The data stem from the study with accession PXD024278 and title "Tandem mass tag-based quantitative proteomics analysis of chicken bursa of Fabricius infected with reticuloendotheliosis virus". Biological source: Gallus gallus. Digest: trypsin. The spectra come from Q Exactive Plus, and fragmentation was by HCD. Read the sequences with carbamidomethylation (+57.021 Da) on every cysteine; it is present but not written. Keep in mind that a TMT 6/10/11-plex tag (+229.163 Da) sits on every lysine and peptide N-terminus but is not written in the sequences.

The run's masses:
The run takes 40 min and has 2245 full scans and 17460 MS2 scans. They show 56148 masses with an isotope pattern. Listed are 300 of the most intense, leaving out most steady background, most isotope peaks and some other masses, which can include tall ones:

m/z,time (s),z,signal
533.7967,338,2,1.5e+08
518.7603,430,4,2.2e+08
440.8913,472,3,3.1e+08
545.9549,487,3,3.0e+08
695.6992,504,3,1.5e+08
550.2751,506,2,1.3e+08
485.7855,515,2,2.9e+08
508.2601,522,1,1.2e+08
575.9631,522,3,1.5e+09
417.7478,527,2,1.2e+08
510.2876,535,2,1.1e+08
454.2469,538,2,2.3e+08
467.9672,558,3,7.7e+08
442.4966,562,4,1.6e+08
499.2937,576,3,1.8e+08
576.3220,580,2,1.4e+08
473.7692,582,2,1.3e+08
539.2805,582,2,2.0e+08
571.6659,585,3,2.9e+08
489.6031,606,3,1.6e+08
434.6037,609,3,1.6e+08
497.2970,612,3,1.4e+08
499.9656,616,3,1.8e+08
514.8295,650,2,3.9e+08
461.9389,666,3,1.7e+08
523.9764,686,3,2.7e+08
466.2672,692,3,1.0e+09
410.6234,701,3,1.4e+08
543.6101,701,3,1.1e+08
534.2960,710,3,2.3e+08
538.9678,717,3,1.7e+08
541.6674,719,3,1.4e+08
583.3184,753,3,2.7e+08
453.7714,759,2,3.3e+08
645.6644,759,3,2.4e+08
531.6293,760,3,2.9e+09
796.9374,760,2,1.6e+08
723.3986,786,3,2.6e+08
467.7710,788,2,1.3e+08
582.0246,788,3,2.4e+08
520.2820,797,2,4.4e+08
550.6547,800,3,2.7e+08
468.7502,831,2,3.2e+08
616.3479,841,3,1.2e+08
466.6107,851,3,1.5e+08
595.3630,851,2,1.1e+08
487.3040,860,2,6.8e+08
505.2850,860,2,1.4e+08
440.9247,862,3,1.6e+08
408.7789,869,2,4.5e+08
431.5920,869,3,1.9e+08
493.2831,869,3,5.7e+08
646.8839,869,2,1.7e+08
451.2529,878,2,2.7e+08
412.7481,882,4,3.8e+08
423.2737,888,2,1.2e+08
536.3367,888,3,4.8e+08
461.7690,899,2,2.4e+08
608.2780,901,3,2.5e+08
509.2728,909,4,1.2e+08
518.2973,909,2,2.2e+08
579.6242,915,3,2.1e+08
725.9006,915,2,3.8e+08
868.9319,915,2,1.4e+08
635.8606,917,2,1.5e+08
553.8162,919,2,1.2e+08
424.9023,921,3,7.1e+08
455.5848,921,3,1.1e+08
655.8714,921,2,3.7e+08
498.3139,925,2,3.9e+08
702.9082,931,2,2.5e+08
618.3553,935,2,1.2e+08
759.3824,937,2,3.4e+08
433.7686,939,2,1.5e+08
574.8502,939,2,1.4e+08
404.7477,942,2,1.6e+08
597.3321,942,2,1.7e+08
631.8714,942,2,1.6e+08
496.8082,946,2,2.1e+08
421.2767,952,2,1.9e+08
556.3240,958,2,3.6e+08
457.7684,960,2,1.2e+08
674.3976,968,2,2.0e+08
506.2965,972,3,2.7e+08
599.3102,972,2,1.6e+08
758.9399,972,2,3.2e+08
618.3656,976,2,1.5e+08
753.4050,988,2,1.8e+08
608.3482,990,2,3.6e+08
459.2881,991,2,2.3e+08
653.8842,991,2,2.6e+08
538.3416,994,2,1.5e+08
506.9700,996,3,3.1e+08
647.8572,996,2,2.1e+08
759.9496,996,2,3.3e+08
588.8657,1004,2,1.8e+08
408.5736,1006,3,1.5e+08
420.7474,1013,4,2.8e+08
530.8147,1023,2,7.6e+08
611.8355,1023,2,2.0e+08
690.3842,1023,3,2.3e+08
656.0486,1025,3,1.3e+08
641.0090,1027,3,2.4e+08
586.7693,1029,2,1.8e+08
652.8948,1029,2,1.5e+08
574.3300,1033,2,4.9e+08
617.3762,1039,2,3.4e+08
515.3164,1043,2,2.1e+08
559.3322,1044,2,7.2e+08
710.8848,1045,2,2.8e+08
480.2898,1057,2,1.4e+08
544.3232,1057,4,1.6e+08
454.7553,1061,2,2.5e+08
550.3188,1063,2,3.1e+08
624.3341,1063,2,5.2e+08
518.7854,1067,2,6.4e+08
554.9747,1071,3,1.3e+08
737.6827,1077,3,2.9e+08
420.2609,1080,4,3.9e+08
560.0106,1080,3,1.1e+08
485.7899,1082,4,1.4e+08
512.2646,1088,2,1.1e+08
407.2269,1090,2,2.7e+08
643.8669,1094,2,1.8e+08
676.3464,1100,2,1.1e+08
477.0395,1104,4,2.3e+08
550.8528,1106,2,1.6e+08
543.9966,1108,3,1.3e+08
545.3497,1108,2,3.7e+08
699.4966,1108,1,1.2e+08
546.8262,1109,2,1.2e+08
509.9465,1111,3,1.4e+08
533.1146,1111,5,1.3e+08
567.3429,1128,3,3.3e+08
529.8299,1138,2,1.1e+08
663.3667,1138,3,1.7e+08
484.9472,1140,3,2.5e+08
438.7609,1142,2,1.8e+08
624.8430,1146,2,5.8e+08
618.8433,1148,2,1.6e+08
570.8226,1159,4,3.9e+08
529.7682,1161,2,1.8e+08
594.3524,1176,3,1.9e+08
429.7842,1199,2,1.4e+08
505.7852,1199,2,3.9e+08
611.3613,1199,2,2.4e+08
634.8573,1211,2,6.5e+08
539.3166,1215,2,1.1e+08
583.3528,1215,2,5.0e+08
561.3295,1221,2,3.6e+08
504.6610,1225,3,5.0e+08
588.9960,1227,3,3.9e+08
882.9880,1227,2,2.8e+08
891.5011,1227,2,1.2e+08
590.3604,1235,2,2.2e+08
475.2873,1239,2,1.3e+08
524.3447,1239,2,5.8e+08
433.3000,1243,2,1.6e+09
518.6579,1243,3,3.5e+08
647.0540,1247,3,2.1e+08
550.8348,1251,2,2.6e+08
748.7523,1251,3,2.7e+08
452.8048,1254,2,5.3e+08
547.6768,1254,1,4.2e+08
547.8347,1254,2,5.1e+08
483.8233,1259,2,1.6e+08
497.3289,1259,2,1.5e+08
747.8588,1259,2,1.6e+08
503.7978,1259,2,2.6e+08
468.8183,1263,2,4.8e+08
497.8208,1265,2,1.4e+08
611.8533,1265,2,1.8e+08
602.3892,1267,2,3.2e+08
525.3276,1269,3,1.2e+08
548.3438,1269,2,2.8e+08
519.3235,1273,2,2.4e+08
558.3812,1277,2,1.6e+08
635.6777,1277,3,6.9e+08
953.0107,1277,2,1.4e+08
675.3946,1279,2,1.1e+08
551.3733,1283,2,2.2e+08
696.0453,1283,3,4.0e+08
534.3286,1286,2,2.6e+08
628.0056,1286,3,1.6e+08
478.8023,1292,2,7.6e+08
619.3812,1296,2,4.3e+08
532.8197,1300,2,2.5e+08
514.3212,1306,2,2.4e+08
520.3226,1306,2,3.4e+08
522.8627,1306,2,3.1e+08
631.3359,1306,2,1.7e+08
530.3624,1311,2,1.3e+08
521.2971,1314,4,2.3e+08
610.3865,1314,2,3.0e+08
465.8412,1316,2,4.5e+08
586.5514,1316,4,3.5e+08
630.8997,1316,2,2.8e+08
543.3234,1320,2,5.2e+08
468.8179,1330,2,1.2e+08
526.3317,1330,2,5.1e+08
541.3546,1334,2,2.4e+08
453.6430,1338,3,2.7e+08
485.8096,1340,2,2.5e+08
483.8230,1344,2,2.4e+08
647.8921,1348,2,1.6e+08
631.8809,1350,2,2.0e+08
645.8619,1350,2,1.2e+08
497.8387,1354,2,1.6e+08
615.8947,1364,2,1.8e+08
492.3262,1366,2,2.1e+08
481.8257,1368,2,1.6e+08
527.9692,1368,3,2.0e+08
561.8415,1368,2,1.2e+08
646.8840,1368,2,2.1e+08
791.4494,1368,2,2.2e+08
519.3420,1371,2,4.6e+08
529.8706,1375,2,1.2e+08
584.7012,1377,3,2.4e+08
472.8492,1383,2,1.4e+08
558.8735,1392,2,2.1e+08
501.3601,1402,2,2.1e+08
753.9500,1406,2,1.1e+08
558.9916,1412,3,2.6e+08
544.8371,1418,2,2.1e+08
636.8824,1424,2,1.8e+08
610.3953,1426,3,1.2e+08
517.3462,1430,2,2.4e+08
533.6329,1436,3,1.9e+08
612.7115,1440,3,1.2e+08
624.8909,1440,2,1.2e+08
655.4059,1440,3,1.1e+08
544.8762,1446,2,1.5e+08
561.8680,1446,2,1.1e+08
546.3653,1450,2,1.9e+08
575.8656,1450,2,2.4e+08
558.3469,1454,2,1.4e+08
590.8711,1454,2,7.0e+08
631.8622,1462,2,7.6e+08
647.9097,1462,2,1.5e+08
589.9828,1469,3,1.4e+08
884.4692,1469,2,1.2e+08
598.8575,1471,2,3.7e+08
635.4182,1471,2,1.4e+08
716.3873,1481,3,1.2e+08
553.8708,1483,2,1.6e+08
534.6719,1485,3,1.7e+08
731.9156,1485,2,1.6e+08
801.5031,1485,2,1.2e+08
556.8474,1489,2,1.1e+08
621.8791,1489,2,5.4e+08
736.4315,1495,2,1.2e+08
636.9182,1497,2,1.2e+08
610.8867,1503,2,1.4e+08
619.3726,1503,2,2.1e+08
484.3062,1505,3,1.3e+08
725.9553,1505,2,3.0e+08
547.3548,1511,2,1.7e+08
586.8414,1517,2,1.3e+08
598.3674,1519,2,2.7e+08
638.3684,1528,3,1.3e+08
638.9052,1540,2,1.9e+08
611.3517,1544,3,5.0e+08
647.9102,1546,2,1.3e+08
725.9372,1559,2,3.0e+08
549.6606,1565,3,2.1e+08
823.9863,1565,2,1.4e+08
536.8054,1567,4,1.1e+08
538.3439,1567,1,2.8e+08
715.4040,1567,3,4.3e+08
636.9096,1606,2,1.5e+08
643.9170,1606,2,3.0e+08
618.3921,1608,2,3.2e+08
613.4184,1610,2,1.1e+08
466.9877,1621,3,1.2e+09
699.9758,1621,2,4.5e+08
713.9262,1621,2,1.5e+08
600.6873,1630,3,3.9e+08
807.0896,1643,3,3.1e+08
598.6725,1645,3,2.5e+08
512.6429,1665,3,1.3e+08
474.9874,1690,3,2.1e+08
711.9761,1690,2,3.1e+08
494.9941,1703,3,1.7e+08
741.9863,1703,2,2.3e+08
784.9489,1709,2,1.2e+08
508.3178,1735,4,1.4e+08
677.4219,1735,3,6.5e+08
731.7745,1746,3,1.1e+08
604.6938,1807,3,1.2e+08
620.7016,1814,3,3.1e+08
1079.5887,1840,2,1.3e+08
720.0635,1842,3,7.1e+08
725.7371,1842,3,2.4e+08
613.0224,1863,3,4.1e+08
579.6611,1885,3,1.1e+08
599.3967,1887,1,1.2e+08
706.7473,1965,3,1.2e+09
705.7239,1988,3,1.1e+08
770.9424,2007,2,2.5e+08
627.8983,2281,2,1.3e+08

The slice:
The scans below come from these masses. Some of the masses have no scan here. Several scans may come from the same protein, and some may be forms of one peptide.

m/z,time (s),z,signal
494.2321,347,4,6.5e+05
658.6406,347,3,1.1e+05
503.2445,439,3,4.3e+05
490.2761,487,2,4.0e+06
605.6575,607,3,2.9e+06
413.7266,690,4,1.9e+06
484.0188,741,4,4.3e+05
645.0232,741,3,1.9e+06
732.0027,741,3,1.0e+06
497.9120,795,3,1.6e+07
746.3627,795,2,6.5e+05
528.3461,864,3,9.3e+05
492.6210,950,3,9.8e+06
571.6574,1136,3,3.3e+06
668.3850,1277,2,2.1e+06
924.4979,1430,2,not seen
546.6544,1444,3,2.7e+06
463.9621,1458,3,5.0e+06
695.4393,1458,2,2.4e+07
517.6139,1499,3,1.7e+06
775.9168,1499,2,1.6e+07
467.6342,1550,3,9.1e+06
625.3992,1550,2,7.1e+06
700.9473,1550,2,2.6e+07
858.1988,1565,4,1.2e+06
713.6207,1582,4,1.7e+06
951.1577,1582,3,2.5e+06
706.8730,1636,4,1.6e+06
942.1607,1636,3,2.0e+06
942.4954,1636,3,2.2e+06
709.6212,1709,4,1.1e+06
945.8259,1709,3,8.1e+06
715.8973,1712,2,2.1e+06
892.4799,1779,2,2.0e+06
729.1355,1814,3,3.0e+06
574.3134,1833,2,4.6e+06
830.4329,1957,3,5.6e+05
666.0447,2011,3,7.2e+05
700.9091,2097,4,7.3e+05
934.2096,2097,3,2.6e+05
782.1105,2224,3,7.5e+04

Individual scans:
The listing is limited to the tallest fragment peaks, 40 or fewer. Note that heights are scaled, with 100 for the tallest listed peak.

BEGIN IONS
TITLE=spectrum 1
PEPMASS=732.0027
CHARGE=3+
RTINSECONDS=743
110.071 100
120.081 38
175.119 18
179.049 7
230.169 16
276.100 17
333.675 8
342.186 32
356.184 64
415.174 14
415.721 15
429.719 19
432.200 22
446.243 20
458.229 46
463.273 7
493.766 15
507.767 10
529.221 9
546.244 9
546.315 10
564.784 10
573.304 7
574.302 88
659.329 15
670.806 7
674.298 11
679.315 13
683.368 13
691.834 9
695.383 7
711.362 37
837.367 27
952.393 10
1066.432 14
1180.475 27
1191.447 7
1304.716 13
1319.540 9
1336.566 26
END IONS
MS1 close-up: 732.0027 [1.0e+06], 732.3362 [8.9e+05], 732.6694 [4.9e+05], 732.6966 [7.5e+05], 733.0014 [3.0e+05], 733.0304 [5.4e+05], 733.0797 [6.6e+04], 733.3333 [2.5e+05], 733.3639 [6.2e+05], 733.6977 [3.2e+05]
Candidates, best first:
1. SEQHFGVNNDYQNPCR (very high, 99%)
Source protein: Tudor domain-containing protein 3 (TDRD3, Q5ZMS6)
Peak annotations: 110.07: H immonium, 574.30: b3, 356.18: b4 2+, 458.23: b6 2+, 120.08: F immonium, 711.36: b4, 1180.48: y9, 837.37: y6, 1336.57: y11, 432.20: y3, 446.24: b2, 429.72: b5 2+, 175.12: y1, 230.17: cleaved tag, 1066.43: y8, 415.17: y3-NH3, 679.32: b10 2+, 683.37: a4, 674.30: y5, 507.77: b7 2+, 564.78: b8 2+, 952.39: y7, 1319.54: y11-NH3, 546.24: y4, 529.22: y4-NH3, 670.81: b10-NH3 2+

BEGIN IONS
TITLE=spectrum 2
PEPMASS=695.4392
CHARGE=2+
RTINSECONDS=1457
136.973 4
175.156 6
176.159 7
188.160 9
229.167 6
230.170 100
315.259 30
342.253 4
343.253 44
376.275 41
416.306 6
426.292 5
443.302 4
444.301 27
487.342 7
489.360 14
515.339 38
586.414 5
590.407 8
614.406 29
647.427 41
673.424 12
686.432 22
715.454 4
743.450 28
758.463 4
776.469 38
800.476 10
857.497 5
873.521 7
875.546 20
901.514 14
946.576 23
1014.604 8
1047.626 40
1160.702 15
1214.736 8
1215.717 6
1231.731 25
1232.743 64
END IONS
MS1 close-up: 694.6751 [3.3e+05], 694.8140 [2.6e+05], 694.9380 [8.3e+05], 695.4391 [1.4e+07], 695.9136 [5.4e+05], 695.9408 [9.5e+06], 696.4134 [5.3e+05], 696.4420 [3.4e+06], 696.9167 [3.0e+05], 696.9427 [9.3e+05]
Candidates, best first:
1. LTAVEGTLK (very high, 99%)
Source protein: Enhancer of mRNA-decapping protein 4 (EDC4, A0A1D5P1Q3)
Peak annotations: 230.17: cleaved tag, 343.25: b1, 647.43: y4, 376.28: y1, 1047.63: y8, 515.34: b3, 776.47: y5, 315.26: a1, 614.41: b4, 743.45: b5, 444.30: b2, 946.58: y7, 686.43: precursor-H2O 2+, 875.55: y6, 489.36: y2, 901.51: b7, 800.48: b6, 590.41: y3, 1014.60: b8, 487.34: a3, 873.52: a7, 416.31: a2, 426.29: b2-H2O, 586.41: a4, 715.45: a5, 758.46: y5-H2O

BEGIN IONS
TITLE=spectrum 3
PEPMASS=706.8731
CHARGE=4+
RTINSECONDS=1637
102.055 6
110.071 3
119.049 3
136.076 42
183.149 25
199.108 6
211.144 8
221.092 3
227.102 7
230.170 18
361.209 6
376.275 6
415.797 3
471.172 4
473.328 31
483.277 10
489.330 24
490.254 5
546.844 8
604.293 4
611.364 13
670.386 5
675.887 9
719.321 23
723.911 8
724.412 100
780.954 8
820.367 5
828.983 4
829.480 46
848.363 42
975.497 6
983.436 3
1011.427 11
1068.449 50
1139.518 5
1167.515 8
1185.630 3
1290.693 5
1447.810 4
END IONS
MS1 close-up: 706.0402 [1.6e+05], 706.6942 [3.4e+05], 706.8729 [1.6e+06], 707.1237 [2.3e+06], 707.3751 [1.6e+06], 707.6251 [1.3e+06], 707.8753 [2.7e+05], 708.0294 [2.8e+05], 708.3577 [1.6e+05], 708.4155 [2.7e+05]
Candidates, best first:
1. MENDEYGVPLPEEDFKPK (very high, 99%)
Source protein: Plakophilin-1 (PKP1, A0A8V1A511)
Peak annotations: 724.41: y8 2+, 1068.45: b7, 829.48: y10 2+, 136.08: Y immonium, 848.36: b5, 473.33: y2, 183.15: internal PL-CO, 489.33: y4 2+, 719.32: b4, 230.17: cleaved tag, 611.36: y6 2+, 1011.43: b6, 483.28: y8 3+, 675.89: y7 2+, 211.14: internal PL, 1167.52: b8, 780.95: y9 2+, 546.84: y5 2+, 227.10: internal PE, 975.50: internal PEEDFK, 199.11: internal PE-CO, 376.28: y1, 102.06: E immonium, 361.21: b1, 490.25: b2, 1139.52: a8, 820.37: a5, 471.17: internal PEED, 1447.81: y8, 604.29: b3, 221.09: internal YG, 415.80: y3 2+, 983.44: a6

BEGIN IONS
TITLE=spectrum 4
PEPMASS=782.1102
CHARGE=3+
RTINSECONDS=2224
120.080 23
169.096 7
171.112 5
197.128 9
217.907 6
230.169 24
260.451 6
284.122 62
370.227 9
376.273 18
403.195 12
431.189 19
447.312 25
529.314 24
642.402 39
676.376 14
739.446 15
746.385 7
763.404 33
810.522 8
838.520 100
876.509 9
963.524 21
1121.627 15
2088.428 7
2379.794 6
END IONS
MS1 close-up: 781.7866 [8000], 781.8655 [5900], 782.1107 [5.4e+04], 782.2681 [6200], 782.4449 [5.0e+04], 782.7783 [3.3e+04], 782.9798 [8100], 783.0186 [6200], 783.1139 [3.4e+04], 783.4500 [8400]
Candidates, best first:
1. IADLPVPADFLSLSNDAK (very high, 99%)
Source protein: Enhancer of mRNA-decapping protein 4 (EDC4, A0A1D5P1Q3)
Peak annotations: 838.52: b6, 284.12: internal PAD, 642.40: b4, 763.40: y5, 447.31: y2, 529.31: b3, 230.17: cleaved tag, 120.08: F immonium, 963.52: y7, 431.19: internal PADF, 376.27: y1, 739.45: b5, 1121.63: b9, 676.38: y4, 876.51: y6, 197.13: internal PV, 810.52: a6, 169.10: internal PA, 746.39: y5-NH3

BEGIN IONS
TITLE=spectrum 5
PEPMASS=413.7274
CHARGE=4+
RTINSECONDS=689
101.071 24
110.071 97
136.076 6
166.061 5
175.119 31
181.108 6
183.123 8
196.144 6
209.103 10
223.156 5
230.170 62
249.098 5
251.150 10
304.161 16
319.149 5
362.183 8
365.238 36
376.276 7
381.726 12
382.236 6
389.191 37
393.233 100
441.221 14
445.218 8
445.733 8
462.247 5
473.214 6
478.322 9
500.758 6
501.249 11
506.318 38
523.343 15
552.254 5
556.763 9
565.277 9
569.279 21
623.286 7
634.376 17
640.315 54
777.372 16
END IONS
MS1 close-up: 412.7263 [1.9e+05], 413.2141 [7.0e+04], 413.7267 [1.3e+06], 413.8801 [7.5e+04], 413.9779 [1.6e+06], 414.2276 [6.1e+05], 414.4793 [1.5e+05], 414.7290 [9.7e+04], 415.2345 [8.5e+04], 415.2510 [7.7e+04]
Candidates, best first:
1. YLQQLHAQHER (very high, 99%)
Source protein: Deoxyguanosine kinase (DGUOK, A0A8V0ZF03)
Peak annotations: 393.23: b1, 110.07: H immonium, 230.17: cleaved tag, 640.32: y5, 506.32: b2, 389.19: y6 2+, 365.24: a1, 175.12: y1, 101.07: Q immonium, 569.28: y4, 634.38: b3, 777.37: y6, 304.16: y2, 441.22: y3, 501.25: y8-NH3 2+, 251.15: internal LH, 209.10: internal HA, 565.28: y9-NH3 2+, 478.32: a2, 445.73: y7 2+, 623.29: y5-NH3, 500.76: y8-H2O 2+, 181.11: internal HA-CO, 136.08: Y immonium, 223.16: internal LH-CO, 552.25: y4-NH3

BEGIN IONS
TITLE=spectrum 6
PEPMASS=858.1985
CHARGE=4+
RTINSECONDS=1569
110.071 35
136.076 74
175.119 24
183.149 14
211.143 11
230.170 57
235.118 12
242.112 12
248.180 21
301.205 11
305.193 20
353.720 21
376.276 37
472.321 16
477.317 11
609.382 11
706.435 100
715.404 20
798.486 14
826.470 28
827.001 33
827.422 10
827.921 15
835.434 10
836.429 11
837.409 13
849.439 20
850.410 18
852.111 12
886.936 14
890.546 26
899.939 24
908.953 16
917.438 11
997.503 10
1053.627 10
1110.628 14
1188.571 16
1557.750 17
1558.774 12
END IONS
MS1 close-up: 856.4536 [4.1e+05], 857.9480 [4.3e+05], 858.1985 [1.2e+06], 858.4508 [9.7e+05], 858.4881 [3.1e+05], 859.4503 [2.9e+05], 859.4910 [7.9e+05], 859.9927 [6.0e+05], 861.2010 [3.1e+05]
Candidates, best first: no peptide assigned

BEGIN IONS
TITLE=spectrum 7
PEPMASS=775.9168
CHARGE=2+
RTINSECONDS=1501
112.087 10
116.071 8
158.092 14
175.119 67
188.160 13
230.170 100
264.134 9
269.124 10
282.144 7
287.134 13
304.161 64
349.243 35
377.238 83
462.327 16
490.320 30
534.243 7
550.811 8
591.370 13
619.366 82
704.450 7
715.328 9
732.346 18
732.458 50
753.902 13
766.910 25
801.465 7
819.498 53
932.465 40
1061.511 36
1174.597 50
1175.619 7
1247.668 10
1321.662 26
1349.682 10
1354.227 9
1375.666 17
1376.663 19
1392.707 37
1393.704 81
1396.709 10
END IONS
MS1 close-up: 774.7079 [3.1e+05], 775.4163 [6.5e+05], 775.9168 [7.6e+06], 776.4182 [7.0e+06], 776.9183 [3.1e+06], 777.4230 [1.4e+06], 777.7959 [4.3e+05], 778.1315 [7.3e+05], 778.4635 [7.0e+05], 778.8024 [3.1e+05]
Candidates, best first:
1. FIEISPTTEER (very high, 99%)
Source protein: RNA binding motif protein 12B (RBM12B, Q5ZHZ9)
Peak annotations: 230.17: cleaved tag, 377.24: b1, 619.37: b3, 175.12: y1, 304.16: y2, 1174.60: y10, 732.46: b4, 932.47: y8, 1061.51: y9, 349.24: a1, 490.32: b2, 766.91: precursor-H2O 2+, 732.35: y6, 462.33: a2, 158.09: y1-NH3, 287.13: y2-NH3, 591.37: a3, 1247.67: b9, 112.09: R-NH3 immonium, 715.33: y6-NH3, 801.47: b5-H2O, 534.24: y4, 704.45: a4

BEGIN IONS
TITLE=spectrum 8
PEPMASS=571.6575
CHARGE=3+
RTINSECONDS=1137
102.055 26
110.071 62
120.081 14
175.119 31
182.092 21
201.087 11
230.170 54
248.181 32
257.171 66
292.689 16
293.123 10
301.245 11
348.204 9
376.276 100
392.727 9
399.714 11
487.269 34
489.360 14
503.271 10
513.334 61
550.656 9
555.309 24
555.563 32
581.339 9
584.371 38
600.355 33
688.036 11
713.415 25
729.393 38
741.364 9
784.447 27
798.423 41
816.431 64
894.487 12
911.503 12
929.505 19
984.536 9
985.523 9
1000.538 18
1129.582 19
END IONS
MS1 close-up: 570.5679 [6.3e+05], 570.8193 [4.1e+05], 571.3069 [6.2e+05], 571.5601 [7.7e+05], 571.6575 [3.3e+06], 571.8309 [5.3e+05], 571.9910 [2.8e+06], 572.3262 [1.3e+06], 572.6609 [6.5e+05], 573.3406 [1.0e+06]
Candidates, best first:
1. EQLESLAEAHK (very high, 99%)
Source protein: Golgin A4 (GOLGA4, A0A8V0Z9P4)
Peak annotations: 376.28: y1, 257.17: y2 2+, 816.43: b5, 110.07: H immonium, 513.33: y2, 230.17: cleaved tag, 798.42: b5-H2O, 584.37: y3, 729.39: b4, 487.27: b2, 600.36: b3, 784.45: y5, 102.06: E immonium, 713.42: y4, 1129.58: b8, 929.51: b6, 1000.54: b7, 292.69: y3 2+, 911.50: b6-H2O, 201.09: internal AE, 348.20: y4-H2O 2+, 392.73: y5 2+

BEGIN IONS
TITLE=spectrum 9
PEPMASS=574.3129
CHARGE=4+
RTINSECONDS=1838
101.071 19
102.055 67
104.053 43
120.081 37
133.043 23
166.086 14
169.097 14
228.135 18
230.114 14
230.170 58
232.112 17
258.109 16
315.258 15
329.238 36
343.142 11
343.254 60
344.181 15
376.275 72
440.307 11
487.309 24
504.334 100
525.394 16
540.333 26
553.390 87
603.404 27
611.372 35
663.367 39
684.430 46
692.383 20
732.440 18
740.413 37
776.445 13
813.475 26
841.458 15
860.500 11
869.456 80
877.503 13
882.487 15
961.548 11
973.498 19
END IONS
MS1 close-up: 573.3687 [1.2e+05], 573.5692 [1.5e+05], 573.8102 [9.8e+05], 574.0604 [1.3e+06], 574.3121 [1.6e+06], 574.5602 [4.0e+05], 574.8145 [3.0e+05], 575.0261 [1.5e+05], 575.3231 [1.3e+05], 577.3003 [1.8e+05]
Candidates, best first:
1. LPLMECVQMTQEVQK with an M+2 precursor (very high, 99%)
Source protein: ATP-dependent 6-phosphofructokinase (PFKP, A0A8V0XHN0)
Peak annotations: 504.33: y2, 553.39: b3, 376.28: y1, 102.06: E immonium, 343.25: b1, 230.17: cleaved tag, 684.43: b4, 104.05: M immonium, 603.40: y3, 813.48: b5, 487.31: y2-NH3, 133.04: C(cam) immonium, 101.07: Q immonium, 973.50: b6, 732.44: y4, 228.14: internal VQ, 258.11: internal QE, 525.39: a3, 315.26: a1, 230.11: internal TQ, 961.55: y6, 860.50: y5, 440.31: b2

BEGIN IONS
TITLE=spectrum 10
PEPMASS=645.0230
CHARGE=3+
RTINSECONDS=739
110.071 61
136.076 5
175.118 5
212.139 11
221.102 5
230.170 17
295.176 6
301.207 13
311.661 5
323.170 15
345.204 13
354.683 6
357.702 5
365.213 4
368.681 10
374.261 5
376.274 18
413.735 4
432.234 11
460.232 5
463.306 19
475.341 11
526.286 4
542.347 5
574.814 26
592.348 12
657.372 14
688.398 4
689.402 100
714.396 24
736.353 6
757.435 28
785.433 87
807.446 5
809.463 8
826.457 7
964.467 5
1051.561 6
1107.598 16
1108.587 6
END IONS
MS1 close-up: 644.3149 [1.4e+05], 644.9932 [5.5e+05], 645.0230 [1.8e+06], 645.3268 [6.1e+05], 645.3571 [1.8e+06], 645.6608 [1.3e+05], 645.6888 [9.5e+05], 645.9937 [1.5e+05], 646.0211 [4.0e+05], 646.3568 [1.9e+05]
Candidates, best first:
1. ALQDGAPPQHPESK (very high, 99%)
Source protein: Deoxyguanosine kinase (DGUOK, A0A8V0ZF03)
Peak annotations: 689.40: y4, 785.43: b6, 110.07: H immonium, 757.44: a6, 574.81: y8 2+, 714.40: b5, 463.31: y2, 376.27: y1, 230.17: cleaved tag, 1107.60: b9, 323.17: internal PPQ, 657.37: b4, 301.21: b1, 345.20: y4 2+, 592.35: y3, 826.46: y5, 1051.56: y7, 542.35: b3, 526.29: y7 2+, 413.74: y5 2+

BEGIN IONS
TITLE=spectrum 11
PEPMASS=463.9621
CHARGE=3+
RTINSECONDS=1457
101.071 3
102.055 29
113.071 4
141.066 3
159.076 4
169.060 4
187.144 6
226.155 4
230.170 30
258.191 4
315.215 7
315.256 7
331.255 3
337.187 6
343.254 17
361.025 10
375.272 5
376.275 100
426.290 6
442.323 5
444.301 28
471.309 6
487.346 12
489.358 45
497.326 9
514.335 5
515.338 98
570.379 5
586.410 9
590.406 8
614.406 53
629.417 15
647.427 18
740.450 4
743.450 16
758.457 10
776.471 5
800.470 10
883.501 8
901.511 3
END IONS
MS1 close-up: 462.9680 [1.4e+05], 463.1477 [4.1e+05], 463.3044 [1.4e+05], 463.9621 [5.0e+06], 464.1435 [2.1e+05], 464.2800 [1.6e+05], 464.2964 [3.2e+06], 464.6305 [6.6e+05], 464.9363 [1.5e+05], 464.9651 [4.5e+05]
Same neutral mass as scan 2, in a different charge state and at about the same time. Shared peaks include that scan's b5, b6, b7, y1, y2, y3, y4 and y5.
Candidates, best first:
1. LTAVEGTLK (very high, 99%)
Source protein: Enhancer of mRNA-decapping protein 4 (EDC4, A0A1D5P1Q3)
Peak annotations: 376.28: y1, 515.34: b3, 614.41: b4, 489.36: y2, 230.17: cleaved tag, 102.06: E immonium, 444.30: b2, 647.43: y4, 343.25: b1, 743.45: b5, 629.42: y4-H2O, 487.35: a3, 800.47: b6, 758.46: y5-H2O, 497.33: b3-H2O, 586.41: a4, 590.41: y3, 883.50: b7-H2O, 315.22: y4-H2O 2+, 315.26: a1, 426.29: b2-H2O, 776.47: y5, 159.08: internal GT, 901.51: b7, 141.07: internal GT-H2O

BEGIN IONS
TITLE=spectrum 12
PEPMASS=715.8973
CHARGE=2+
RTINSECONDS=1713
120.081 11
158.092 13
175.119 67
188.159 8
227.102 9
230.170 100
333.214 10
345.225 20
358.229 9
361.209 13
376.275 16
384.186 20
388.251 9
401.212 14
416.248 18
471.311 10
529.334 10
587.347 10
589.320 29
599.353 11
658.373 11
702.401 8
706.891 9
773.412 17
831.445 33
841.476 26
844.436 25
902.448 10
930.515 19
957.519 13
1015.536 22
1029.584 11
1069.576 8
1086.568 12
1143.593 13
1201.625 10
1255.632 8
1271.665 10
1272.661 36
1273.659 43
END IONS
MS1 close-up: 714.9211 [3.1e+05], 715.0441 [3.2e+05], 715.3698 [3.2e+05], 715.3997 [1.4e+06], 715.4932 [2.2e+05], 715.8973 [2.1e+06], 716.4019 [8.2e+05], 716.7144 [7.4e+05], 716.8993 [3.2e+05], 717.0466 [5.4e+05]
Candidates, best first:
1. WLEGELEGIR (very high, 99%)
Source protein: 2-amino-3-ketobutyrate coenzyme A ligase, mitochondrial (GCAT, A0A8V0YA85)
Peak annotations: 230.17: cleaved tag, 175.12: y1, 844.44: b5, 1015.54: y9, 345.23: y3, 416.25: b1, 773.41: y7, 957.52: b6, 158.09: y1-NH3, 1143.59: b8, 1086.57: b7, 658.37: b3, 902.45: y8, 587.35: y5, 529.33: b2, 388.25: a1, 706.89: precursor-H2O 2+

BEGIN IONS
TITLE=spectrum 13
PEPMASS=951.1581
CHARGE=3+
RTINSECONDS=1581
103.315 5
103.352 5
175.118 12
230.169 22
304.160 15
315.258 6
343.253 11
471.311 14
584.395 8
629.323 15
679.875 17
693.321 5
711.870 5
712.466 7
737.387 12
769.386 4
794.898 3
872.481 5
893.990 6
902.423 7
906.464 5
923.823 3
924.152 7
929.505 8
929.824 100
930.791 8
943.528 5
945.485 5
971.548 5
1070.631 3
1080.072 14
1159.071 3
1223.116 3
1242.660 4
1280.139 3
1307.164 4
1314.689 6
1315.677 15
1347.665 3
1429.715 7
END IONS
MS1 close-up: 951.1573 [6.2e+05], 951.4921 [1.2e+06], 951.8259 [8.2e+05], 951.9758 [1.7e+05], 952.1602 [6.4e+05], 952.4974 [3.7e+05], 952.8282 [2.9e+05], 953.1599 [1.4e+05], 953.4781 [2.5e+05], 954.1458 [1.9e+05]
Candidates, best first:
1. LQIQCVVEDDKVGTDM[Oxidation]LEER (very high, 99%)
Source protein: Elongation factor 1-beta (EEF1B2, A0A8V0ZZR6)
Peak annotations: 929.82: precursor-CH4SO 3+, 230.17: cleaved tag, 679.88: y10-CH4SO 2+, 304.16: y2, 629.32: y5-CH4SO, 471.31: b2, 1080.07: b15 2+, 737.39: y11-CH4SO 2+, 175.12: y1, 343.25: b1, 584.40: b3, 1429.72: b10, 902.42: y8-CH4SO, 893.99: b11 2+, 1314.69: b9, 315.26: a1, 711.87: y10 2+, 872.48: b5, 943.53: b12 2+, 693.32: y5, 945.49: precursor-NH3 3+, 971.55: b6, 769.39: y11 2+

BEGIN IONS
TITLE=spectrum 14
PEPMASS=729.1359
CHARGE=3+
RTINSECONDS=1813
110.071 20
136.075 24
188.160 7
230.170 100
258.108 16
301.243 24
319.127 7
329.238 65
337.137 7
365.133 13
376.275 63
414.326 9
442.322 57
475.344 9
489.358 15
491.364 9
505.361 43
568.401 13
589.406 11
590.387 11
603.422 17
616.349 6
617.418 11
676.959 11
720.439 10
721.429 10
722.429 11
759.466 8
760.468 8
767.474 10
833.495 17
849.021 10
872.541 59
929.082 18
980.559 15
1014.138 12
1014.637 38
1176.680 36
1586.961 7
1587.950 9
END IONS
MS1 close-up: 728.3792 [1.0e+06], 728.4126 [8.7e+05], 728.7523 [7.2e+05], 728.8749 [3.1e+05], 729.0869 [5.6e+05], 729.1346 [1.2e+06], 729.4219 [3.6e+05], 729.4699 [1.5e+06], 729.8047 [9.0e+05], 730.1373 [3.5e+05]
Candidates, best first:
1. VIPLKPVFSEQIK (very high, 99%)
Source protein: G2 and S-phase expressed 1 (GTSE1, A0A8V0Y554)
Peak annotations: 230.17: cleaved tag, 329.24: b1, 376.28: y1, 872.54: y11 2+, 442.32: b2, 505.36: b5 2+, 1176.68: y8, 301.24: a1, 929.08: y12 2+, 833.50: y5, 603.42: b7 2+, 258.11: internal EQ, 489.36: y2, 980.56: y6, 568.40: internal PLK, 617.42: y3, 676.96: b8 2+, 849.02: b11 2+, 767.47: y9 2+, 414.33: a2

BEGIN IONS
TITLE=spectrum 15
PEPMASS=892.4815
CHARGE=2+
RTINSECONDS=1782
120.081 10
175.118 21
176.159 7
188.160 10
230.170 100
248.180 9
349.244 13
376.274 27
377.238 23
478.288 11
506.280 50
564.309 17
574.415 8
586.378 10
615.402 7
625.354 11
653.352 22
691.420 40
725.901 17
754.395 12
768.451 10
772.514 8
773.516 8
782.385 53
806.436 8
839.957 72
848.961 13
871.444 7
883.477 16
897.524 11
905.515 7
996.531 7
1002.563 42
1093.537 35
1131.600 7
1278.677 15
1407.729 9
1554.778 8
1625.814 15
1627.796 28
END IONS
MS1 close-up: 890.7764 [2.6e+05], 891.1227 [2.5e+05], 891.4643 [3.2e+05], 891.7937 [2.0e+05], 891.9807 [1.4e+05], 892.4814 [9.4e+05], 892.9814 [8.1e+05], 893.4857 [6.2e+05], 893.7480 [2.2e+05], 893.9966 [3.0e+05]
Candidates, best first:
1. EFFPDLDISN[Deamidated]K (moderate, 65%)
2. FEFPDLDISN[Deamidated]K (very low, 30%)
These differ by one swap of neighbours.
Source protein: RNA binding motif protein 12B (RBM12B, Q5ZHZ9), if the peptide is right
Peak annotations (top candidate): 230.17: cleaved tag, 506.28: b2, 691.42: y4, 1093.54: b7, 376.27: y1, 653.35: b3, 883.48: precursor-H2O 2+, 1278.68: y9, 478.29: a2, 625.35: a3, 120.08: F immonium, 1407.73: y10-H2O, 806.44: y5, 1131.60: y8

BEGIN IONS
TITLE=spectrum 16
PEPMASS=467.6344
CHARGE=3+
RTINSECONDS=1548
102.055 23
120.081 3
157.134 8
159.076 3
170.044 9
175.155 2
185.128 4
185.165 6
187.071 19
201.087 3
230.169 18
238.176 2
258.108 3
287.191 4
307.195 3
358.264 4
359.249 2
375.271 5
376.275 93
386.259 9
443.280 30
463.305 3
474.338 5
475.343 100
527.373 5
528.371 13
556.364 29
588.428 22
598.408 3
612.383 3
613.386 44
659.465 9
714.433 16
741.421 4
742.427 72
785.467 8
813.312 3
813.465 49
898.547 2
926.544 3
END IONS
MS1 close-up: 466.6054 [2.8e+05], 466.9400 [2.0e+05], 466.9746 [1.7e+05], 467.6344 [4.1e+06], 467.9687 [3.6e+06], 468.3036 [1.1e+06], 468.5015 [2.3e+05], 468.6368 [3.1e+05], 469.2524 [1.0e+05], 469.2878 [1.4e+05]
Candidates, best first:
1. GVGLGEALVK (very high, 99%)
Source protein: RNA binding motif protein 12B (RBM12B, Q5ZHZ9)
Peak annotations: 475.34: y2, 376.28: y1, 742.43: b6, 813.47: b7, 613.39: b5, 443.28: b3, 556.36: b4, 102.06: E immonium, 588.43: y3, 187.07: internal GE, 230.17: cleaved tag, 714.43: a6, 528.37: a4, 386.26: b2, 659.47: y4, 785.47: a7, 157.13: internal AL-CO, 358.26: a2, 287.19: b1, 185.13: internal AL, 926.54: b8, 258.11: internal GEA, 159.08: internal GE-CO, 201.09: internal EA, 238.18: y2 2+, 898.55: a8, 359.25: y1-NH3

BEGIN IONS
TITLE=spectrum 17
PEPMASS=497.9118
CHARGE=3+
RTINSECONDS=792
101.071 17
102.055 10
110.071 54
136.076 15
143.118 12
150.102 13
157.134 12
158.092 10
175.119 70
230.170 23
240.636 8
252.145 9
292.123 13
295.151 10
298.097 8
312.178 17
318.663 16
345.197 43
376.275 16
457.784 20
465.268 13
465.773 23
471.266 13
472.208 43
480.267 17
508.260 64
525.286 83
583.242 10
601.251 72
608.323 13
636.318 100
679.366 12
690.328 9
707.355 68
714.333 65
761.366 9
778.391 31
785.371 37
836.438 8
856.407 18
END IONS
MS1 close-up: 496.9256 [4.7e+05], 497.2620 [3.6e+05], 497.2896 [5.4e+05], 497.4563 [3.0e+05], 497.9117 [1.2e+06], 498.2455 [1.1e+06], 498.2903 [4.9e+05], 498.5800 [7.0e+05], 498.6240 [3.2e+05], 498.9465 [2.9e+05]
Candidates, best first:
1. DYQAALECHR (very high, 99%)
Source protein: RNA binding motif protein 12B (RBM12B, Q5ZHZ9)
Peak annotations: 636.32: b3, 601.25: y4, 175.12: y1, 707.36: b4, 714.33: y5, 508.26: b2, 110.07: H immonium, 345.20: b1, 472.21: y3, 785.37: y6, 778.39: b5, 230.17: cleaved tag, 856.41: y7, 480.27: a2, 101.07: Q immonium, 312.18: y2, 136.08: Y immonium, 608.32: a3, 292.12: y4-H2O 2+, 295.15: y2-NH3, 102.06: E immonium, 158.09: y1-NH3, 583.24: y4-H2O, 690.33: b4-NH3, 761.37: b5-NH3, 298.10: internal CH

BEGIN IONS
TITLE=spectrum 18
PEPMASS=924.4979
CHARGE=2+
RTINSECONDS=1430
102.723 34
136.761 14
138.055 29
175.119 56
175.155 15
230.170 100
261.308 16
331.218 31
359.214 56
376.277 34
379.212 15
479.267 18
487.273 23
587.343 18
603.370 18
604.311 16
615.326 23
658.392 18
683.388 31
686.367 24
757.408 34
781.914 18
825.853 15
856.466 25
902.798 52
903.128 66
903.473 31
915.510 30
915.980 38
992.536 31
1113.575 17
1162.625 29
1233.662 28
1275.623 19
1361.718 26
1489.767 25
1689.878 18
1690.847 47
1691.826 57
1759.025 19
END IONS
Candidates, best first:
1. EQQAAVTSSIVQAMR (high, 95%)
Source protein: Enhancer of mRNA-decapping protein 4 (EDC4, A0A1D5P1Q3)
Peak annotations: 230.17: cleaved tag, 359.21: b1, 175.12: y1, 915.98: precursor-NH3 2+, 757.41: b5, 331.22: a1, 992.54: y9, 1162.63: y11, 1233.66: y12, 1361.72: y13, 856.47: b6, 1489.77: y14, 686.37: b4, 615.33: b3, 487.27: b2, 587.34: a3, 1113.58: b9-H2O

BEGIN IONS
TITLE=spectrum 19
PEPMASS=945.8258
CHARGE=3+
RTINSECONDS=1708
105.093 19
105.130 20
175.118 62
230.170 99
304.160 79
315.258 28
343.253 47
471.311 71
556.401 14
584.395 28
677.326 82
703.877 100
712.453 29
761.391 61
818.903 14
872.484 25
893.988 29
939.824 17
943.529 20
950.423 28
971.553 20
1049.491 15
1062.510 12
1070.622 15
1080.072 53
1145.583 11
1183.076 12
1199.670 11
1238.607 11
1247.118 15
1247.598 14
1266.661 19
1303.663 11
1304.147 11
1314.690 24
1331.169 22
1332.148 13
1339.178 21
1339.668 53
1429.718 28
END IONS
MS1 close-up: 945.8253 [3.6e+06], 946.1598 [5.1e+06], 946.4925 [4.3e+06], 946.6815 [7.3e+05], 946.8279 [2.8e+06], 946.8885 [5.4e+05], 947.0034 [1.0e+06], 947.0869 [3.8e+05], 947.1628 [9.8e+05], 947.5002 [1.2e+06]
Relative to scan 13, this peptide measures about 16.00 Da lighter. Recurring here: that scan's b6, b9, b10, b11 2+, b12 2+, b15 2+, y1 and y2. Shifted by that mass, divided by the ion's charge: that scan's y5 to 677.33, y10 2+ to 703.88, y11 2+ to 761.39.
Candidates, best first:
1. LQIQCVVEDDKVGTDMLEER (very high, 99%)
Source protein: Elongation factor 1-beta (EEF1B2, A0A8V0ZZR6)
Peak annotations: 703.88: y10 2+, 230.17: cleaved tag, 677.33: y5, 304.16: y2, 471.31: b2, 175.12: y1, 761.39: y11 2+, 1080.07: b15 2+, 343.25: b1, 893.99: b11 2+, 712.45: b4, 315.26: a1, 950.42: y8, 1429.72: b10, 584.40: b3, 872.48: b5, 1314.69: b9, 1331.17: b19 2+, 971.55: b6, 943.53: b12 2+, 1266.66: b18 2+, 939.82: precursor-H2O 3+, 1247.12: y19 2+, 1049.49: y9, 1070.62: b7, 818.90: y12 2+, 556.40: a3, 1183.08: y18 2+, 1062.51: y16 2+, 1145.58: b16 2+, 1199.67: b8

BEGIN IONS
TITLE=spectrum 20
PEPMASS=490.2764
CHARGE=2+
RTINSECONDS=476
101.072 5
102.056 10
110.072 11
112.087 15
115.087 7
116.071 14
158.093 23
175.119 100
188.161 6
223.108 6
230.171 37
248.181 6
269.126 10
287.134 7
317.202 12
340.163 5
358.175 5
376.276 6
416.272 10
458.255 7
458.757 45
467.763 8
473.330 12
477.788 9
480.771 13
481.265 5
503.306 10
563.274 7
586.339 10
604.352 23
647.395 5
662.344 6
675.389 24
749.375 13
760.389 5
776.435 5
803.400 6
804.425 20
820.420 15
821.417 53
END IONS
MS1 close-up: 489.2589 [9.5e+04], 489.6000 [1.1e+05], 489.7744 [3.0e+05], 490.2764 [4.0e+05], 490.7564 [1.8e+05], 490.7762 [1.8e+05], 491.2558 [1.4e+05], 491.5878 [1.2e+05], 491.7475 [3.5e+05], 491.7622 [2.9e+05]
Candidates, best first:
1. SVSTAER with an M+1 precursor (very high, 99%)
Source protein: Enhancer of mRNA-decapping protein 4 (EDC4, A0A1D5P1Q3)
Peak annotations: 175.12: y1, 230.17: cleaved tag, 675.39: b5, 604.35: b4, 158.09: y1-NH3, 804.43: b6, 112.09: R-NH3 immonium, 480.77: precursor-H2O 2+, 317.20: b1, 503.31: b3, 102.06: E immonium, 416.27: b2, 586.34: b4-H2O, 563.27: y5, 287.13: y2-NH3, 662.34: y6, 776.44: a6, 481.27: precursor-NH3 2+, 358.18: y3-NH3, 647.40: a5

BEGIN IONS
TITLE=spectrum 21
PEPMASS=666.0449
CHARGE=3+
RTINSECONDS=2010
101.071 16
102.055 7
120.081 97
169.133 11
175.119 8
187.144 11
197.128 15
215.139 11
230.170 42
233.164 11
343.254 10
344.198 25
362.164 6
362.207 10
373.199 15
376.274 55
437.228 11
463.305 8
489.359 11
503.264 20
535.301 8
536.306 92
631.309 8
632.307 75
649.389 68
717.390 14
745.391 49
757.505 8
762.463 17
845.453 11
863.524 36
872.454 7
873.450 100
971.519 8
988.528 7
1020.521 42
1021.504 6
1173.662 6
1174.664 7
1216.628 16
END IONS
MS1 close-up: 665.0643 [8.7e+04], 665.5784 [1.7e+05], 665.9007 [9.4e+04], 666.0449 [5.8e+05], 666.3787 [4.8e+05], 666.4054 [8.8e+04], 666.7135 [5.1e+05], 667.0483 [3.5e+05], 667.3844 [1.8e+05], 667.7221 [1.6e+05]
Candidates, best first:
1. GTDEIQFITILCK (very high, 99%)
Source protein: Annexin (ANXA8L1, A0A8V0Z991)
Peak annotations: 873.45: b6, 120.08: F immonium, 536.31: y2, 632.31: b4, 649.39: y3, 376.27: y1, 745.39: b5, 1020.52: b7, 230.17: cleaved tag, 863.52: y5, 344.20: internal FIT-H2O, 503.26: b3, 1216.63: b9-H2O, 101.07: Q immonium, 197.13: internal IT-H2O, 845.45: a6, 187.14: internal IT-CO, 215.14: internal IT, 362.21: internal FIT, 102.06: E immonium

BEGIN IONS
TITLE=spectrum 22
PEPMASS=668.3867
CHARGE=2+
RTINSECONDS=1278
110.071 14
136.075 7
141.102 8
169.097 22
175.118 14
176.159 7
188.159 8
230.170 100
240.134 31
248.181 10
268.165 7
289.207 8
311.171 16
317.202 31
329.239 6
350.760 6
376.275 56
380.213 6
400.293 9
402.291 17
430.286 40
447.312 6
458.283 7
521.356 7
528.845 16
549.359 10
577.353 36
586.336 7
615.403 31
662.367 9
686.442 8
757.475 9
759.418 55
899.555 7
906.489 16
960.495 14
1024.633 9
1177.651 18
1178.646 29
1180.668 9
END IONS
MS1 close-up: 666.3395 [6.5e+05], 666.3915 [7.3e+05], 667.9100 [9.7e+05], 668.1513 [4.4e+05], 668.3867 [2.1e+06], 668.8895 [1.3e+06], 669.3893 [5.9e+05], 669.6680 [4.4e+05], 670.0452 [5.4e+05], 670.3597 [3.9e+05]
Candidates, best first:
1. SIFPGGGDK (very high, 99%)
Source protein: Serine/threonine-protein kinase PAK 3 (PAK3, A0A8V0YYX2)
Peak annotations: 230.17: cleaved tag, 376.28: y1, 759.42: y6, 430.29: b2, 577.35: b3, 317.20: b1, 402.29: a2, 906.49: y7, 960.50: b8, 549.36: a3, 662.37: y5, 289.21: a1, 380.21: y6 2+

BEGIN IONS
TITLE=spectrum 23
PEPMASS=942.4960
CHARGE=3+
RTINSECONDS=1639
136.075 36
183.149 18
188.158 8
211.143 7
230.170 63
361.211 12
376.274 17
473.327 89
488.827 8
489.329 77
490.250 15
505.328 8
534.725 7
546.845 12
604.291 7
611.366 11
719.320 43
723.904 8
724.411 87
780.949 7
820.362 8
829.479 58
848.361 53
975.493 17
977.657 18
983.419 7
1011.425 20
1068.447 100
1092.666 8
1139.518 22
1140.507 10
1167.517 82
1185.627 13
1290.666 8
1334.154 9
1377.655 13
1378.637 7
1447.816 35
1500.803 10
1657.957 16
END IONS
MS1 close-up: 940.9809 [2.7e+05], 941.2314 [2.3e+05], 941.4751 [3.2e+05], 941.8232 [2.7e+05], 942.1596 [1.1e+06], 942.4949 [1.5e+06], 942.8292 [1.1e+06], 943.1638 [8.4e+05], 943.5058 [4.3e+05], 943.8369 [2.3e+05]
Candidates, best first:
1. MENDEYGVPLPEEDFKPK with an M+1 precursor (very high, 99%)
Source protein: Plakophilin-1 (PKP1, A0A8V1A511)
Peak annotations: 1068.45: b7, 473.33: y2, 724.41: y8 2+, 1167.52: b8, 489.33: y4 2+, 230.17: cleaved tag, 829.48: y10 2+, 848.36: b5, 719.32: b4, 136.08: Y immonium, 1447.82: y8, 1139.52: a8, 1011.43: b6, 183.15: internal PL-CO, 977.66: y4, 376.27: y1, 975.49: internal PEEDFK, 1657.96: y10, 490.25: b2, 1377.66: b10, 361.21: b1, 546.85: y5 2+, 611.37: y6 2+, 505.33: internal FK, 1092.67: y5, 604.29: b3, 780.95: y9 2+, 211.14: internal PL

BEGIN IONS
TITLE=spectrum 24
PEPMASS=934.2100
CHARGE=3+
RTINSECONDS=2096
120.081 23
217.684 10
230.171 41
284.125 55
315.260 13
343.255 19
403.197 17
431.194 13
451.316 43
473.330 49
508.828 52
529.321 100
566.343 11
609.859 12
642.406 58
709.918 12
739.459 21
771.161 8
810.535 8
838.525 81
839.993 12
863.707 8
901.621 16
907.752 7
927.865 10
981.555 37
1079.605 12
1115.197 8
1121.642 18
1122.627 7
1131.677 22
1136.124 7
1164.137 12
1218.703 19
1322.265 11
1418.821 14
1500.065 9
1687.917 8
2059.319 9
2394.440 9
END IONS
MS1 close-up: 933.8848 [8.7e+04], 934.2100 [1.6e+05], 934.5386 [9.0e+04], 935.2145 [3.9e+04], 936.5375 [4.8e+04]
Candidates, best first:
1. IADLPVPADFLSLSN[Deamidated]DAKPK with an M+1 precursor (high, 90%)
Source protein: Enhancer of mRNA-decapping protein 4 (EDC4, A0A1D5P1Q3)
Peak annotations: 529.32: b3, 838.53: b6, 642.41: b4, 284.13: internal PAD, 508.83: y5 2+, 473.33: y2, 451.32: y4 2+, 230.17: cleaved tag, 981.56: y14 2+, 120.08: F immonium, 1131.68: y6, 739.46: b5, 1218.70: y7, 343.26: b1, 1121.64: b9, 901.62: y4, 1418.82: y9, 431.19: internal PADF, 315.26: a1, 1079.61: y16 2+, 839.99: y11 2+, 609.86: y7 2+, 709.92: y9 2+, 1164.14: b18 2+, 566.34: y6 2+, 927.87: precursor-H2O 3+

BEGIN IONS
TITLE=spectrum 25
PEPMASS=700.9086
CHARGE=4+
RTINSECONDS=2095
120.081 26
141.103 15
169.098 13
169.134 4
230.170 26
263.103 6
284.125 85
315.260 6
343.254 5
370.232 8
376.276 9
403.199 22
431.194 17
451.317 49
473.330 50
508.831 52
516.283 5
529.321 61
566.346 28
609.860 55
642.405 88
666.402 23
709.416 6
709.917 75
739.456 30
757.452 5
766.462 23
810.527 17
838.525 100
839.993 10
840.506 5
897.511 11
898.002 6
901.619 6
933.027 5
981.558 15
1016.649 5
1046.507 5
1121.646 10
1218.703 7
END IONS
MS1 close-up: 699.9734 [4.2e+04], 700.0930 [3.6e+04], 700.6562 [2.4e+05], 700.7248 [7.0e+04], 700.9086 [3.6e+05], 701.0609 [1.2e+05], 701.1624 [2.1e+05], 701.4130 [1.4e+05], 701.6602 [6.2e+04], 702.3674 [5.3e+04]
Candidates, best first:
1. IADLPVPADFLSLSN[Deamidated]DAKPK with an M+1 precursor (high, 90%)
Source protein: Enhancer of mRNA-decapping protein 4 (EDC4, A0A1D5P1Q3)
Peak annotations: 838.53: b6, 642.41: b4, 284.13: internal PAD, 709.92: y9 2+, 529.32: b3, 609.86: y7 2+, 508.83: y5 2+, 473.33: y2, 451.32: y4 2+, 739.46: b5, 566.35: y6 2+, 230.17: cleaved tag, 120.08: F immonium, 666.40: y8 2+, 766.46: y10 2+, 810.53: a6, 431.19: internal PADF, 141.10: internal PA-CO, 981.56: y14 2+, 169.10: internal PA, 897.51: y12 2+, 1121.65: b9, 839.99: y11 2+, 376.28: y1, 1218.70: y7, 263.10: internal DF, 315.26: a1, 901.62: y4, 343.25: b1, 1016.65: y5, 933.03: y13 2+, 757.45: y10-H2O 2+

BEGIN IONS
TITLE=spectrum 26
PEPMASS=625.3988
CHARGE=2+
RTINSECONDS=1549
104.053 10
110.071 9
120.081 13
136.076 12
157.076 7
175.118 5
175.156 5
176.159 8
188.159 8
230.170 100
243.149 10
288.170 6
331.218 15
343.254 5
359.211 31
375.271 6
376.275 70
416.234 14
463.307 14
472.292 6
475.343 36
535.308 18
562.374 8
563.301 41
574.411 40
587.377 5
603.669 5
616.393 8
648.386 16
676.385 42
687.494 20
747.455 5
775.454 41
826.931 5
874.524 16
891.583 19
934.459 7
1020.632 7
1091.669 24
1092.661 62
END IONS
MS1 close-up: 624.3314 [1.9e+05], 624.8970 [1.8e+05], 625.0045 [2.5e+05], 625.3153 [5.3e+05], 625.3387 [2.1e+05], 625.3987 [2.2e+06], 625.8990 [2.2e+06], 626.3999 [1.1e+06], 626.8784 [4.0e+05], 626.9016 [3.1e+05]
Candidates, best first:
1. EGFIVVK (very high, 99%)
Source protein: Enhancer of mRNA-decapping protein 4 (EDC4, A0A1D5P1Q3)
Peak annotations: 230.17: cleaved tag, 376.28: y1, 676.39: b4, 775.45: b5, 563.30: b3, 574.41: y3, 475.34: y2, 359.21: b1, 687.49: y4, 891.58: y6, 535.31: a3, 874.52: b6, 648.39: a4, 331.22: a1, 416.23: b2, 120.08: F immonium, 616.39: precursor-H2O 2+, 747.46: a5

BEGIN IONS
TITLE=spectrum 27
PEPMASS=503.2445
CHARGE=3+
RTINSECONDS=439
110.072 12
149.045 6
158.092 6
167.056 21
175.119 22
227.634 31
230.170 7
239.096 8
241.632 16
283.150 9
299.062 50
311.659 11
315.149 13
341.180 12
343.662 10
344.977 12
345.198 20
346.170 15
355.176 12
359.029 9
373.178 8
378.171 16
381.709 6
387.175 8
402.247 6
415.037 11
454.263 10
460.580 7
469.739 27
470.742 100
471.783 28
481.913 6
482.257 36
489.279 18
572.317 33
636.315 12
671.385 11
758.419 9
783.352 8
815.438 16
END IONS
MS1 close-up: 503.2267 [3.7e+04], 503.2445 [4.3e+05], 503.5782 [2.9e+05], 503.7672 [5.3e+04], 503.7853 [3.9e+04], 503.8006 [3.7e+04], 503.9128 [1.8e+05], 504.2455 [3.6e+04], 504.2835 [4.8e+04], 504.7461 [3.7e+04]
Candidates, best first:
1. DHM[Oxidation]GSVM[Oxidation]SQVR (very high, 99%)
Source protein: Enhancer of mRNA-decapping protein 4 (EDC4, A0A1D5P1Q3)
Peak annotations: 482.26: b2, 572.32: y5-CH4SO, 175.12: y1, 345.20: b1, 489.28: y4, 241.63: b2 2+, 378.17: b5-H2O 2+, 815.44: y8-CH4SO, 315.15: b3 2+, 110.07: H immonium, 636.32: y5, 671.39: y6-CH4SO, 343.66: b4 2+, 454.26: a2, 758.42: y7-CH4SO, 387.18: b5 2+, 230.17: cleaved tag, 402.25: y3, 481.91: precursor-CH4SO 3+, 158.09: y1-NH3

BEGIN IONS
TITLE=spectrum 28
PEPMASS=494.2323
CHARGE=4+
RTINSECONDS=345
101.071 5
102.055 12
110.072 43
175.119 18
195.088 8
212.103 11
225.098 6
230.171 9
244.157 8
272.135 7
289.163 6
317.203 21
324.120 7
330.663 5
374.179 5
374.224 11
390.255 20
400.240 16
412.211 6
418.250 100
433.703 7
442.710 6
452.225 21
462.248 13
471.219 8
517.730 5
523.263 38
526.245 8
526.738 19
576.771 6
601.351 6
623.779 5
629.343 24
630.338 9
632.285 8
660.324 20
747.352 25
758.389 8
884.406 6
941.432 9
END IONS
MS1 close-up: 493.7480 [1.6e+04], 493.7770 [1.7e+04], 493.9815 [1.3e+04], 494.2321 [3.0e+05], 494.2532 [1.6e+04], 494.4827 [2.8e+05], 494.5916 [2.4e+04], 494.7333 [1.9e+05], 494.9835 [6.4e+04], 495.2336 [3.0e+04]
Candidates, best first:
1. STPNEM[Oxidation]QGHSHAYNR (very high, 99%)
Source protein: RNA binding motif protein 12B (RBM12B, Q5ZHZ9)
Peak annotations: 418.25: b2, 110.07: H immonium, 523.26: y4, 747.35: y6, 629.34: b4, 317.20: b1, 452.23: y3, 390.26: a2, 660.32: y5, 526.74: y9-NH3 2+, 175.12: y1, 400.24: b2-H2O, 102.06: E immonium, 212.10: internal PN, 941.43: y8, 230.17: cleaved tag, 758.39: b5, 471.22: y8 2+, 526.25: y9-H2O 2+, 195.09: internal GH, 272.14: y2-NH3, 433.70: y7-H2O 2+, 225.10: internal HS, 289.16: y2, 601.35: a4, 884.41: y7, 442.71: y7 2+, 374.18: y6 2+, 330.66: y5 2+, 101.07: Q immonium

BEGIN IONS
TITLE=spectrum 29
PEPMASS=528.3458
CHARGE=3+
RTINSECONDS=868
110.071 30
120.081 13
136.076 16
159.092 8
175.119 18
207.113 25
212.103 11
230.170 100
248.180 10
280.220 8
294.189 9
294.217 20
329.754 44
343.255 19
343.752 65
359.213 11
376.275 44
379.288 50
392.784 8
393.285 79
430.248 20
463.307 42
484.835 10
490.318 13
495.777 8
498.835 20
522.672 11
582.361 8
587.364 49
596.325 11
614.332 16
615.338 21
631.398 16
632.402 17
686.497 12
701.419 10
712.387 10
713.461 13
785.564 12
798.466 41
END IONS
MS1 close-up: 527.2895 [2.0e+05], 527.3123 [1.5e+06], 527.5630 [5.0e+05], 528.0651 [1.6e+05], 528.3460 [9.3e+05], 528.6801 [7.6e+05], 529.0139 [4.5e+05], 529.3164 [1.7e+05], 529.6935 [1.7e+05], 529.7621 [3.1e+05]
Candidates, best first:
1. KVVPNPNK (very high, 99%)
Source protein: Ribonuclease P/MRP subunit p38 (RPP38, A0A8V0XHF2)
Peak annotations: 230.17: cleaved tag, 393.29: b3 2+, 343.75: b2 2+, 376.28: y1, 798.47: y5, 498.84: b5 2+, 294.22: b1 2+, 490.32: y2, 785.56: b3, 686.50: b2, 522.67: precursor-NH3 3+, 212.10: internal PN, 701.42: y4, 294.19: y3 2+

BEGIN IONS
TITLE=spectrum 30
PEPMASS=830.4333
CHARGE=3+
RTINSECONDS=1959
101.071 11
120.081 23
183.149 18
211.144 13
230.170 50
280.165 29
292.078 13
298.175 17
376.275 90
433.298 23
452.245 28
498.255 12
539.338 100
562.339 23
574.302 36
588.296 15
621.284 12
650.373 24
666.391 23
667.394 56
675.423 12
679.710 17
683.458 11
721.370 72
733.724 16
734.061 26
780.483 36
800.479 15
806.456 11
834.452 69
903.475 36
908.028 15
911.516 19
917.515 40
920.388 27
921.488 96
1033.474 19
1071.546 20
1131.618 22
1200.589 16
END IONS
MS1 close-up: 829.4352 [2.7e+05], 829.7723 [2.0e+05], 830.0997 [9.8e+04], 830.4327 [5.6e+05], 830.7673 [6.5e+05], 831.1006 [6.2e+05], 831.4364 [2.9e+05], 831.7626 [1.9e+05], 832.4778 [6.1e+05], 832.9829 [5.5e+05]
Candidates, best first:
1. GGTEFISPLSAECMLQYK (very high, 99%)
Source protein: Protein phosphatase 1 regulatory subunit 21 (PPP1R21, Q5ZL12)
Peak annotations: 539.34: y2, 921.49: b7, 376.28: y1, 721.37: b5, 834.45: b6, 667.39: y3, 230.17: cleaved tag, 903.48: b7-H2O, 780.48: y4, 574.30: b4, 280.17: internal ISP-H2O, 650.37: y3-NH3, 120.08: F immonium, 1131.62: b9, 1071.55: y6, 911.52: y5, 183.15: internal PL-CO, 298.18: internal ISP, 1200.59: y7, 292.08: internal CM, 211.14: internal PL, 498.26: internal PLSAE, 101.07: Q immonium, 806.46: a6

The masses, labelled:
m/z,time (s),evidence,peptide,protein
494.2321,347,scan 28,STPNEM[Oxidation]QGHSHAYNR,RBM12B
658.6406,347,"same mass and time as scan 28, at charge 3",STPNEM[Oxidation]QGHSHAYNR,RBM12B
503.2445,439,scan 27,DHM[Oxidation]GSVM[Oxidation]SQVR,EDC4
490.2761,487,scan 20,SVSTAER with an M+1 precursor,EDC4
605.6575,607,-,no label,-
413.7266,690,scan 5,YLQQLHAQHER,DGUOK
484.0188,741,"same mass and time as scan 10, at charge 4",ALQDGAPPQHPESK,DGUOK
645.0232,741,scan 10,ALQDGAPPQHPESK,DGUOK
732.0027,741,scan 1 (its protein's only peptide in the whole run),SEQHFGVNNDYQNPCR,TDRD3 (rests on one peptide)
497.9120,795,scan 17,DYQAALECHR,RBM12B
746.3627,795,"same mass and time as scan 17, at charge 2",DYQAALECHR,RBM12B
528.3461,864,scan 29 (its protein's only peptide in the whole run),KVVPNPNK,RPP38 (rests on one peptide)
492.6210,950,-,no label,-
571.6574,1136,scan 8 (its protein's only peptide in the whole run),EQLESLAEAHK,GOLGA4 (rests on one peptide)
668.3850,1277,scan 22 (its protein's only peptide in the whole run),SIFPGGGDK,PAK3 (rests on one peptide)
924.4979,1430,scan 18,EQQAAVTSSIVQAMR,EDC4
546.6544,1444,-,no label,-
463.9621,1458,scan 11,LTAVEGTLK,EDC4
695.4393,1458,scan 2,LTAVEGTLK,EDC4
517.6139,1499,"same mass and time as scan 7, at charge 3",FIEISPTTEER,RBM12B
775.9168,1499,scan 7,FIEISPTTEER,RBM12B
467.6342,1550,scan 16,GVGLGEALVK,RBM12B
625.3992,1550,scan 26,EGFIVVK,EDC4
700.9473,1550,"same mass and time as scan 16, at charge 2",GVGLGEALVK,RBM12B
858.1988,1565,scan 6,no label,-
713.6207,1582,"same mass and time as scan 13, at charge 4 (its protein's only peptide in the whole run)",LQIQCVVEDDKVGTDM[Oxidation]LEER,EEF1B2 (rests on one peptide)
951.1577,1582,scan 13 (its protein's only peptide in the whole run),LQIQCVVEDDKVGTDM[Oxidation]LEER,EEF1B2 (rests on one peptide)
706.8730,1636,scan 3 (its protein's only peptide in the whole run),MENDEYGVPLPEEDFKPK,PKP1 (rests on one peptide)
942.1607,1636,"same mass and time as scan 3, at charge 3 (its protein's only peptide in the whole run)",MENDEYGVPLPEEDFKPK,PKP1 (rests on one peptide)
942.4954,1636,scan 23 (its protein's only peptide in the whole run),MENDEYGVPLPEEDFKPK with an M+1 precursor,PKP1 (rests on one peptide)
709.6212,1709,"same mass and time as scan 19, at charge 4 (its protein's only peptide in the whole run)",LQIQCVVEDDKVGTDMLEER,EEF1B2 (rests on one peptide)
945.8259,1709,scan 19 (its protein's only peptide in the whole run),LQIQCVVEDDKVGTDMLEER,EEF1B2 (rests on one peptide)
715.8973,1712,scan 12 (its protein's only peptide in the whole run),WLEGELEGIR,GCAT (rests on one peptide)
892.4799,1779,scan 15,EFFPDLDISN[Deamidated]K (uncertain),"RBM12B, if the peptide is right"
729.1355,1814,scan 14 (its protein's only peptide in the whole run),VIPLKPVFSEQIK,GTSE1 (rests on one peptide)
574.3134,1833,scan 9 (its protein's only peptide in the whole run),LPLMECVQMTQEVQK with an M+2 precursor,PFKP (rests on one peptide)
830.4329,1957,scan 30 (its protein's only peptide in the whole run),GGTEFISPLSAECMLQYK,PPP1R21 (rests on one peptide)
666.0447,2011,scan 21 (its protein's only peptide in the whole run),GTDEIQFITILCK,ANXA8L1 (rests on one peptide)
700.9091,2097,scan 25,IADLPVPADFLSLSN[Deamidated]DAKPK with an M+1 precursor,EDC4
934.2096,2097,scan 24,IADLPVPADFLSLSN[Deamidated]DAKPK with an M+1 precursor,EDC4
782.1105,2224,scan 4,IADLPVPADFLSLSNDAK,EDC4

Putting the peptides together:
- Scans 2, 4, 11, 18, 20, 24, 25, 26 and 27: 7 peptides of Enhancer of mRNA-decapping protein 4 (EDC4, A0A1D5P1Q3). These scans cover residues 162-168, 287-293, 574-593, 1076-1084, 1235-1249 and 1358-1368 of its 1403 residues.
- Scans 5 and 10: 2 peptides of Deoxyguanosine kinase (DGUOK, A0A8V0ZF03). These scans cover residues 224-234 and 282-295 of its 295 residues.
- Scans 7, 16, 17 and 28: 4 peptides of RNA binding motif protein 12B (RBM12B, Q5ZHZ9). These scans cover residues 241-251, 360-369, 461-470 and 513-527 of its 698 residues. Scan 15 may belong here too.